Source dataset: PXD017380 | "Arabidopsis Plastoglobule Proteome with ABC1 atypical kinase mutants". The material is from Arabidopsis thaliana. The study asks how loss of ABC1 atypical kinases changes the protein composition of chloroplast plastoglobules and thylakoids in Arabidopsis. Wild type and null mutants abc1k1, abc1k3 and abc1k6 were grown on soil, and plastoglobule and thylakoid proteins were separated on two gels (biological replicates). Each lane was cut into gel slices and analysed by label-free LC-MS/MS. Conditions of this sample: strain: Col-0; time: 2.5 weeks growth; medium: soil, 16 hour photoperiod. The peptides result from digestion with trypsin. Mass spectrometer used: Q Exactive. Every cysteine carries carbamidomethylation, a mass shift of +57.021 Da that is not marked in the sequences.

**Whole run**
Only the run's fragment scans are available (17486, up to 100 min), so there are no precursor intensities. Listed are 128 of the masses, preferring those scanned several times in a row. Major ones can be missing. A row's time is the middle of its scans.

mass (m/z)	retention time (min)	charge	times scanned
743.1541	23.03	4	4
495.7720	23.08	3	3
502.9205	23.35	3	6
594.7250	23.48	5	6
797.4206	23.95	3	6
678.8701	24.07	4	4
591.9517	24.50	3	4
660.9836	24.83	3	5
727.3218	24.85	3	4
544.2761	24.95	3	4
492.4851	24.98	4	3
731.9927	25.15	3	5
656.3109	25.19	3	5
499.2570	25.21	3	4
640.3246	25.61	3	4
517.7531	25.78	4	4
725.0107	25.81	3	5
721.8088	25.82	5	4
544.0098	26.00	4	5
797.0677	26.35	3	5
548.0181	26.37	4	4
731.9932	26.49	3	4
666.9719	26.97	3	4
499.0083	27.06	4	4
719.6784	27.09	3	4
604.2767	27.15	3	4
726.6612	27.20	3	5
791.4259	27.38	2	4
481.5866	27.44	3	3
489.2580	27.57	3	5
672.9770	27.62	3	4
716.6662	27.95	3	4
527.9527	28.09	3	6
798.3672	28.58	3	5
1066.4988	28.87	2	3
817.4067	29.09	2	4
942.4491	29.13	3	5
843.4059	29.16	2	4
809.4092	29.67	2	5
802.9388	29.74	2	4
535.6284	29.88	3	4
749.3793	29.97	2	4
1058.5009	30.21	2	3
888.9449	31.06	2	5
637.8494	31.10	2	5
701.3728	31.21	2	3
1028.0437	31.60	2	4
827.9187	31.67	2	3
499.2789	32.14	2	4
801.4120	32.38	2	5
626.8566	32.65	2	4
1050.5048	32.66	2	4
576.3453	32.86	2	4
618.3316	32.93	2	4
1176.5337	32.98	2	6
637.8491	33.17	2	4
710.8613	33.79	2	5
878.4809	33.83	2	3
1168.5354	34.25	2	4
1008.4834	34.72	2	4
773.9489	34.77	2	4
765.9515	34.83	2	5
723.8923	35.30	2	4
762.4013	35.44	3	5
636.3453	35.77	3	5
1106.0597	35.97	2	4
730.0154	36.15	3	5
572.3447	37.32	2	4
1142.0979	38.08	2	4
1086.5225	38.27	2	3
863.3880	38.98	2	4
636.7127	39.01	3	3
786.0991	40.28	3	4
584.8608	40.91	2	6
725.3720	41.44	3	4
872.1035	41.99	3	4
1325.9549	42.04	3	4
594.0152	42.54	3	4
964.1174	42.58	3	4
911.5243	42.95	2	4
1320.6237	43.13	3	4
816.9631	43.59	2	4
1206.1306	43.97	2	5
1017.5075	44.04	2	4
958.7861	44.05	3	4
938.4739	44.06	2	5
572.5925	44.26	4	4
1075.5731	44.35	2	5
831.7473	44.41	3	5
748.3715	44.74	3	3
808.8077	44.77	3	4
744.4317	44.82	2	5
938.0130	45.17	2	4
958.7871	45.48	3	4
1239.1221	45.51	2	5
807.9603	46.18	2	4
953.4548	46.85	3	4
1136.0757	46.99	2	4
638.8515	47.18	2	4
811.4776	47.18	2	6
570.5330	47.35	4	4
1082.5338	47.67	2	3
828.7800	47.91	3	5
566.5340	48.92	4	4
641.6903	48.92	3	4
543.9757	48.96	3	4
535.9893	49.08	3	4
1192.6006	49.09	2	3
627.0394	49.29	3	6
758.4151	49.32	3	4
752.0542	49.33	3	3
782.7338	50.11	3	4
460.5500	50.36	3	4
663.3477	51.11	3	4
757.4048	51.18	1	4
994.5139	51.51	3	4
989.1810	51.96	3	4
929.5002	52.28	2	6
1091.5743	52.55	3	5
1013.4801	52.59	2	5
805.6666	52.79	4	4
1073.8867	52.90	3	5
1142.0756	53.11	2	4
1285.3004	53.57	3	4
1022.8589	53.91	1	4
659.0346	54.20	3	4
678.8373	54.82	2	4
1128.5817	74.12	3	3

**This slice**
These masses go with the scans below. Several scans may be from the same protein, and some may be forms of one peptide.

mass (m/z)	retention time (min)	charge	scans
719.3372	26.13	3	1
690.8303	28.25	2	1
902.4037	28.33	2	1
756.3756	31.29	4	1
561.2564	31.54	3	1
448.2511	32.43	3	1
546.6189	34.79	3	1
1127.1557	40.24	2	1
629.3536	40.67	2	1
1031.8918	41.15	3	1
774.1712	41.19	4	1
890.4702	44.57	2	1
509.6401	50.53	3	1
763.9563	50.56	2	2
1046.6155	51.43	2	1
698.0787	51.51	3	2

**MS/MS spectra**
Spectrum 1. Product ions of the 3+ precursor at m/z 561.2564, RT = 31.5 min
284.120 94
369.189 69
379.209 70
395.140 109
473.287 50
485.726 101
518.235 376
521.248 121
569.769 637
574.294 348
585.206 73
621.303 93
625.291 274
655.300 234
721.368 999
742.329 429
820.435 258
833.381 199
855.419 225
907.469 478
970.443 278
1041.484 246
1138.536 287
Possible identities:
- DDALEPADLSHPDMR	confident, 99%
Marked peaks: {"518.235": "y4+", "655.300": "y5+", "742.329": "y6+", "855.419": "y7+", "970.443": "y8+", "485.726": "y8++", "1041.484": "y9+", "521.248": "y9++", "1138.536": "y10+", "569.769": "y10++", "625.291": "y11-H2O++", "621.303": "internal PADLSH"}

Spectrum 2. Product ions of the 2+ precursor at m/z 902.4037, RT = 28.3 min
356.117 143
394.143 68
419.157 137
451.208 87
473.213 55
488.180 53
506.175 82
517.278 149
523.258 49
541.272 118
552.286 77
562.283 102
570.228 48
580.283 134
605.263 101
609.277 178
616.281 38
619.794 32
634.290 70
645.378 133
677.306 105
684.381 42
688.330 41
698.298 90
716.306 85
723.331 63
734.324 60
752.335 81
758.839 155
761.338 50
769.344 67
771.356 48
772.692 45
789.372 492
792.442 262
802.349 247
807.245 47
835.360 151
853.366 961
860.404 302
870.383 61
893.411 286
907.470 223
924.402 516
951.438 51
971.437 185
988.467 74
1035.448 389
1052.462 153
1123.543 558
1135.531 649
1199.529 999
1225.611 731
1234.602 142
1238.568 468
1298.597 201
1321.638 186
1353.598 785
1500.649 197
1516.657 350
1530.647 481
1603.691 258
Possible identities:
- LSSYDDSEDFKQDVR	probable, 90%
Marked peaks: {"517.278": "y4+", "645.378": "y5+", "792.442": "y6+", "907.470": "y7+", "1123.543": "y9+", "562.283": "y9++", "1238.568": "y10+", "619.794": "y10++", "1353.598": "y11+", "677.306": "y11++", "1516.657": "y12+", "758.839": "y12++", "1603.691": "y13+", "802.349": "y13++", "1530.647": "b13+", "893.411": "precursor-H2O++"}

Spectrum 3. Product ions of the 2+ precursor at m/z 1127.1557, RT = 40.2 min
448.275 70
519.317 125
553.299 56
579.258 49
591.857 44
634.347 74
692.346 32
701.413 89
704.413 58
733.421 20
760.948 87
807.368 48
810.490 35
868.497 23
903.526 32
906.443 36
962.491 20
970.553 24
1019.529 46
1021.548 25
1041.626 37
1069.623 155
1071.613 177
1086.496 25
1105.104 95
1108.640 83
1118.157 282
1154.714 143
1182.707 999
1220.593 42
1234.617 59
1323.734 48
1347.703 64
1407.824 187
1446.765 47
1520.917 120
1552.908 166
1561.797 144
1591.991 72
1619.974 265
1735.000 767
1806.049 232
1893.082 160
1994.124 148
Possible identities:
- VFANLRPATVLPQLVDASTLK	confident, 99%
Marked peaks: {"448.275": "y4+", "519.317": "y5+", "634.347": "y6+", "733.421": "y7+", "1071.613": "y10+", "1552.908": "y15+", "701.413": "b6+", "970.553": "b9+", "1069.623": "b10+", "1182.707": "b11+", "591.857": "b11++", "1407.824": "b13+", "704.413": "b13++", "1520.917": "b14+", "1619.974": "b15+", "810.490": "b15++", "1735.000": "b16+", "1806.049": "b17+", "903.526": "b17++", "1893.082": "b18+", "1994.124": "b19+", "1041.626": "a10+", "1154.714": "a11+", "1118.157": "precursor-H2O++", "553.299": "internal PQLVD"}

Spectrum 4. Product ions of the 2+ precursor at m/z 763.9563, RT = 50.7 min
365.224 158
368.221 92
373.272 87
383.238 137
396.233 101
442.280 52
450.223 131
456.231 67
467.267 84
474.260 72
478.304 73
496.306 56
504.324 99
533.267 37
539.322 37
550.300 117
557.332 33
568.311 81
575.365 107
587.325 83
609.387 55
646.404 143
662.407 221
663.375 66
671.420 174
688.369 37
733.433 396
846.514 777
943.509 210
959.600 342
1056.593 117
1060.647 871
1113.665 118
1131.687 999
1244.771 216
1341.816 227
Possible identities:
- ANPLATILSAAMLLK	confident, 99%
Marked peaks: {"504.324": "y4+", "575.365": "y5+", "646.404": "y6+", "733.433": "y7+", "846.514": "y8+", "959.600": "y9+", "1060.647": "y10+", "1131.687": "y11+", "1244.771": "y12+", "1341.816": "y13+", "671.420": "y13++", "396.233": "b4+", "467.267": "b5+", "568.311": "b6+", "1113.665": "y11-H2O+", "557.332": "y11-H2O++", "662.407": "y13-H2O++", "550.300": "b6-H2O+", "663.375": "b7-H2O+"}

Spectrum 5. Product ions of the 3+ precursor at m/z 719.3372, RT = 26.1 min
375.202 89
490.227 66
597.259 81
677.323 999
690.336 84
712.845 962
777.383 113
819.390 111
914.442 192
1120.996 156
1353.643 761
Possible identities:
- STDSQNVAPVQDHSLSDAER	probable, 90%
Marked peaks: {"375.202": "y3+", "490.227": "y4+", "690.336": "y6+", "777.383": "y7+", "914.442": "y8+", "1353.643": "y12+", "677.323": "y12++", "712.845": "y13++", "819.390": "y15++"}

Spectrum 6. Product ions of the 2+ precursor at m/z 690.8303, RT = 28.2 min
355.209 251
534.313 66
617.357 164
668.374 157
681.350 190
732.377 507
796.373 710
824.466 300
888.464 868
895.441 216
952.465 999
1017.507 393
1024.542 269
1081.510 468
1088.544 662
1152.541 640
Possible identities:
- EVAEGVDM(+15.99)M(+15.99)IVR	confident, 99%
Marked peaks: {"534.313": "y4+", "681.350": "y5+", "796.373": "y6+", "895.441": "y7+", "952.465": "y8+", "1081.510": "y9+", "1152.541": "y10+", "732.377": "y6-CH4SO+", "888.464": "y8-CH4SO+", "1017.507": "y9-CH4SO+", "1088.544": "y10-CH4SO+"}

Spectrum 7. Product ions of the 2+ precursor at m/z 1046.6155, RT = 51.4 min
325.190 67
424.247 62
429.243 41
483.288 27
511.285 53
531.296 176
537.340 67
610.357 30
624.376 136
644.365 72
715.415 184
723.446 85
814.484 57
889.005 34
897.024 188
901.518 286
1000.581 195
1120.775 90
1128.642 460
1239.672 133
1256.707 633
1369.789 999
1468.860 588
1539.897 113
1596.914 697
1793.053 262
Possible identities:
- VLSPVGAVLQQVSVAIGGLER	confident, 99%
Marked peaks: {"531.296": "y5+", "715.415": "y7+", "814.484": "y8+", "901.518": "y9+", "1000.581": "y10+", "1128.642": "y11+", "1256.707": "y12+", "1369.789": "y13+", "1468.860": "y14+", "1539.897": "y15+", "1596.914": "y16+", "1793.053": "y18+", "897.024": "y18++", "624.376": "b7+", "723.446": "b8+", "1239.672": "y12-NH3+", "325.190": "internal PVGA", "537.340": "internal PVGAVL"}

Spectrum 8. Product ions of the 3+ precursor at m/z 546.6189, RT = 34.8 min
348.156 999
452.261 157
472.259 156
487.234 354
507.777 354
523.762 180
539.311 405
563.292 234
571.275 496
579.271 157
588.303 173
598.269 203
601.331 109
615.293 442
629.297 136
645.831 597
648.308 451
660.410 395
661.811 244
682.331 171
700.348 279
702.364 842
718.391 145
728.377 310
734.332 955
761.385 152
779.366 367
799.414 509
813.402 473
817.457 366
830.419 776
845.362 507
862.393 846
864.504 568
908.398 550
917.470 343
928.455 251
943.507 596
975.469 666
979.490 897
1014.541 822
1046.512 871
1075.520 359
Possible identities: no confident match

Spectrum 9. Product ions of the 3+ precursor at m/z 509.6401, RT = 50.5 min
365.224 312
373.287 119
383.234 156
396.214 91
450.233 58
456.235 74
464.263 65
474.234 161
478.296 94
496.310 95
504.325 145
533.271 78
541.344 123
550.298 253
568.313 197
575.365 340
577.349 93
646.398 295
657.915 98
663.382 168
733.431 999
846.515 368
The same neutral mass as scan 4, at another charge and at about the same time. Shared peaks include that scan's b6+, y4+, y5+, y6+, y7+ and y8+.
Possible identities:
- ANPLATILSAAMLLK	confident, 99%
Marked peaks: {"373.287": "y3+", "504.325": "y4+", "575.365": "y5+", "646.398": "y6+", "733.431": "y7+", "846.515": "y8+", "568.313": "b6+", "450.233": "b5-NH3+", "550.298": "b6-H2O+", "663.382": "b7-H2O+", "383.234": "internal PLAT"}

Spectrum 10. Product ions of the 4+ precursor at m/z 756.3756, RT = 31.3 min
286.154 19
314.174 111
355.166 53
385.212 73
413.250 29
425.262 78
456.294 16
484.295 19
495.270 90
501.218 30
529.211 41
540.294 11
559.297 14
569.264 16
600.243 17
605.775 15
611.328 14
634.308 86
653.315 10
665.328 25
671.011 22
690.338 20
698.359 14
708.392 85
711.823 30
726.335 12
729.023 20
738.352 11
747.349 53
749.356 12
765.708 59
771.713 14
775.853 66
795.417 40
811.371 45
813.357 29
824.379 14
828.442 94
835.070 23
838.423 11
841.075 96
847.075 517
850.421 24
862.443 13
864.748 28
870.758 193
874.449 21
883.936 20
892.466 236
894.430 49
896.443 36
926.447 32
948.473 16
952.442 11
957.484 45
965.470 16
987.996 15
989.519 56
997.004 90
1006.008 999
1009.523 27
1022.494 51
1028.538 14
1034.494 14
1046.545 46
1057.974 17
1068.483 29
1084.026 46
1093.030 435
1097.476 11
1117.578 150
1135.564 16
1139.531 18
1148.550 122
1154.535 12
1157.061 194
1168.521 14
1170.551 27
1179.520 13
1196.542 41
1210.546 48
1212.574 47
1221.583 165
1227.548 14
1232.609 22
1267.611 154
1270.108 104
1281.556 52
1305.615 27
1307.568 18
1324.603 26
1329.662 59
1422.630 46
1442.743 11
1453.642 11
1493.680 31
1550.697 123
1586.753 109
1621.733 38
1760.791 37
Possible identities: no reliable match

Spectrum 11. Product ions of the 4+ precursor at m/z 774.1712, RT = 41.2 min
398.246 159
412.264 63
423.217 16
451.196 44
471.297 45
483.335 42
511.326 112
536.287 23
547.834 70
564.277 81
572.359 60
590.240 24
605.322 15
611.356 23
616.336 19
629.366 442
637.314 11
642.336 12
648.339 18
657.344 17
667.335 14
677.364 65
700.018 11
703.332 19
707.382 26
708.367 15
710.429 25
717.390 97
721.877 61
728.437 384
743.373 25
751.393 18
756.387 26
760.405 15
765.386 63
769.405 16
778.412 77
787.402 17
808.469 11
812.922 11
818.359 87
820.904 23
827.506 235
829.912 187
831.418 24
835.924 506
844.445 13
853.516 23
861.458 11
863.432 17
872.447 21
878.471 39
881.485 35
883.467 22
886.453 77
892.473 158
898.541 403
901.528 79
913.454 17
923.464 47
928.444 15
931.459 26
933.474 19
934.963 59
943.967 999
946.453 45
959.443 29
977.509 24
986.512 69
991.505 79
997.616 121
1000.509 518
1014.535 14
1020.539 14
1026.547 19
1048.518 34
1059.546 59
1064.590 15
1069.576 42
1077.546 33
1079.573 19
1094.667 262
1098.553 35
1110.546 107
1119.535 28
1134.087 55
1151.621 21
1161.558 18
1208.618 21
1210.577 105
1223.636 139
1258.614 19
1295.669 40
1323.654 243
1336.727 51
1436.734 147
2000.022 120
Possible identities:
- TDPHILTYKPESFELDIPVAVVGTGLGPK	confident, 99%
Marked peaks: {"471.297": "y5+", "629.366": "y7+", "728.437": "y8+", "827.506": "y9+", "898.541": "y10+", "997.616": "y11+", "1094.667": "y12+", "547.834": "y12++", "451.196": "b4+", "564.277": "b5+", "677.364": "b6+", "778.412": "b7+", "1069.576": "b9+", "1295.669": "b11+", "648.339": "b11++", "765.386": "b13++", "829.912": "b14++", "886.453": "b15++", "943.967": "b16++", "2000.022": "b17+", "1000.509": "b17++", "667.335": "b17+++", "1134.087": "b20++", "756.387": "b20+++", "611.356": "y7-H2O+", "710.429": "y8-H2O+", "760.405": "b7-H2O+", "923.464": "b8-H2O+", "820.904": "b14-H2O++", "934.963": "b16-H2O++", "991.505": "b17-H2O++", "536.287": "a5+", "703.332": "internal PESFEL"}

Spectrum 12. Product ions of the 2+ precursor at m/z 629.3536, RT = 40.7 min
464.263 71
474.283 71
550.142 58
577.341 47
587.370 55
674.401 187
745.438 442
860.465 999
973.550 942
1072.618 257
Possible identities:
- ANVLDASILWR	confident, 99%
Marked peaks: {"474.283": "y3+", "587.370": "y4+", "674.401": "y5+", "745.438": "y6+", "860.465": "y7+", "973.550": "y8+", "1072.618": "y9+"}

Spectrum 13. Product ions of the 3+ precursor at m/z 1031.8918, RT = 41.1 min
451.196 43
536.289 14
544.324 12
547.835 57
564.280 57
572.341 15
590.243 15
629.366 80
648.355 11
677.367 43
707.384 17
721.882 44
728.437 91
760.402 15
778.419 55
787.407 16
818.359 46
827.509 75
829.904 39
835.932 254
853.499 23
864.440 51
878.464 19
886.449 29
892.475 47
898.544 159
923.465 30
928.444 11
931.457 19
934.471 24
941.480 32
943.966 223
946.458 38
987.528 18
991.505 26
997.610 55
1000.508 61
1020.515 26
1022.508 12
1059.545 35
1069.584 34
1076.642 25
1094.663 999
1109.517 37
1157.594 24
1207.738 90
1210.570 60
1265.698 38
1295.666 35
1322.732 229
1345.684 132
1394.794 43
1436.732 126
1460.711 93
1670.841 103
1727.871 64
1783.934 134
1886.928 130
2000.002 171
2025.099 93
Same neutral mass as scan 11, at another charge and at about the same time. Recurring here: scan 11's b17++, y7+, y8+, y9+, y10+, y11+, y12+ and y12++.
Possible identities:
- TDPHILTYKPESFELDIPVAVVGTGLGPK	confident, 99%
Marked peaks: {"572.341": "y6+", "629.366": "y7+", "728.437": "y8+", "827.509": "y9+", "898.544": "y10+", "997.610": "y11+", "1094.663": "y12+", "547.835": "y12++", "1207.738": "y13+", "2025.099": "y20+", "1265.698": "y24++", "451.196": "b4+", "564.280": "b5+", "677.367": "b6+", "778.419": "b7+", "941.480": "b8+", "1069.584": "b9+", "1295.666": "b11+", "829.904": "b14++", "886.449": "b15++", "1886.928": "b16+", "943.966": "b16++", "2000.002": "b17+", "1000.508": "b17++", "1076.642": "y12-H2O+", "760.402": "b7-H2O+", "923.465": "b8-H2O+", "991.505": "b17-H2O++", "536.289": "a5+"}

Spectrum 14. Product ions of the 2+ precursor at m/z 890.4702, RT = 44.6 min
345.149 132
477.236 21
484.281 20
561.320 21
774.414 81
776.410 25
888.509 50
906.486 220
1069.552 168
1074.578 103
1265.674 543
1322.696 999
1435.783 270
Possible identities:
- ACLIGPVYPTFWLSR	probable, 90%
Marked peaks: {"561.320": "y4+", "906.486": "y7+", "1069.552": "y8+", "1265.674": "y10+", "1322.696": "y11+", "1435.783": "y12+"}

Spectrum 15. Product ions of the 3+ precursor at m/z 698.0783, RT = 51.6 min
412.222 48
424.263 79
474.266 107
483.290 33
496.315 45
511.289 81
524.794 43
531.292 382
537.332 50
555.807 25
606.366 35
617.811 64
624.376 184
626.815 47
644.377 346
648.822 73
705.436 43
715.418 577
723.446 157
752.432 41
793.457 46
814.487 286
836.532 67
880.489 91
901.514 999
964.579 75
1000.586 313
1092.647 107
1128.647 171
Same neutral mass as scan 7, in a different charge state and at about the same time. Shared peaks include that scan's b7+, b8+, y5+, y7+, y8+, y9+, y10+ and y11+.
Possible identities:
- VLSPVGAVLQQVSVAIGGLER	confident, 99%
Marked peaks: {"474.266": "y4+", "531.292": "y5+", "644.377": "y6+", "715.418": "y7+", "814.487": "y8+", "901.514": "y9+", "1000.586": "y10+", "1128.647": "y11+", "496.315": "b5+", "624.376": "b7+", "723.446": "b8+", "836.532": "b9+", "964.579": "b10+", "1092.647": "b11+", "606.366": "b7-H2O+", "705.436": "b8-H2O+"}

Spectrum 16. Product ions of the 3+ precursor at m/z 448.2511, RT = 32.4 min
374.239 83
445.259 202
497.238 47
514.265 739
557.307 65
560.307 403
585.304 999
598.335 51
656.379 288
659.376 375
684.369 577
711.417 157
Possible identities:
- RIEDAVVDALNK	probable, 90%
Marked peaks: {"374.239": "y3+", "560.307": "y5+", "659.376": "y6+", "514.265": "b4+", "585.304": "b5+", "684.369": "b6+", "497.238": "b4-NH3+", "557.307": "a5+", "656.379": "a6+"}

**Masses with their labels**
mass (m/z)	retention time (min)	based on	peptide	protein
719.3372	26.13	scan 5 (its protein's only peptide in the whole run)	STDSQNVAPVQDHSLSDAER	IQD31 (rests on one peptide)
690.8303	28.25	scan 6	EVAEGVDM(+15.99)M(+15.99)IVR	IMDH1
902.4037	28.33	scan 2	LSSYDDSEDFKQDVR	hypothetical protein (A0A7G2ESL0)
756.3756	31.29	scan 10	not assigned	-
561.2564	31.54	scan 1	DDALEPADLSHPDMR	VTE3
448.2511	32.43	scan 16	RIEDAVVDALNK	IMDH1
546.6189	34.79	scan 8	not assigned	-
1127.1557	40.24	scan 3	VFANLRPATVLPQLVDASTLK	IMDH1 (or a close relative)
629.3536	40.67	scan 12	ANVLDASILWR	IMDH1 (or a close relative)
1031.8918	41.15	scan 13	TDPHILTYKPESFELDIPVAVVGTGLGPK	CLH1
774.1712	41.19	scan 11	TDPHILTYKPESFELDIPVAVVGTGLGPK	CLH1
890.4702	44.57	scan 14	ACLIGPVYPTFWLSR	VTE3
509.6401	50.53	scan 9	ANPLATILSAAMLLK	IMDH1 (or a close relative)
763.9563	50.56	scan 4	ANPLATILSAAMLLK	IMDH1 (or a close relative)
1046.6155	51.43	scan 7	VLSPVGAVLQQVSVAIGGLER	hypothetical protein (A0A7G2ESL0)
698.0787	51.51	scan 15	VLSPVGAVLQQVSVAIGGLER	hypothetical protein (A0A7G2ESL0)

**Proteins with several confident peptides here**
- Scans 1 and 14: 2 peptides of 2-methyl-6-phytyl-1,4-hydroquinone methyltransferase, chloroplastic (VTE3, Q9LY74). These scans cover residues 99-113 and 208-222 of its 338 residues.
- Scans 2, 7 and 15: 2 peptides of hypothetical protein (AT9943_LOCUS14067, A0A7G2ESL0). These scans cover residues 306-326 and 559-573 of its 717 residues.
- Scans 3, 4, 6, 9, 12 and 16: 5 peptides of 3-isopropylmalate dehydrogenase 1, chloroplastic (IMDH1, Q9FMT1). These scans cover residues 145-165, 167-178, 237-247, 337-351 and 362-373 of its 409 residues. 3 of the peptides could also come from a close relative.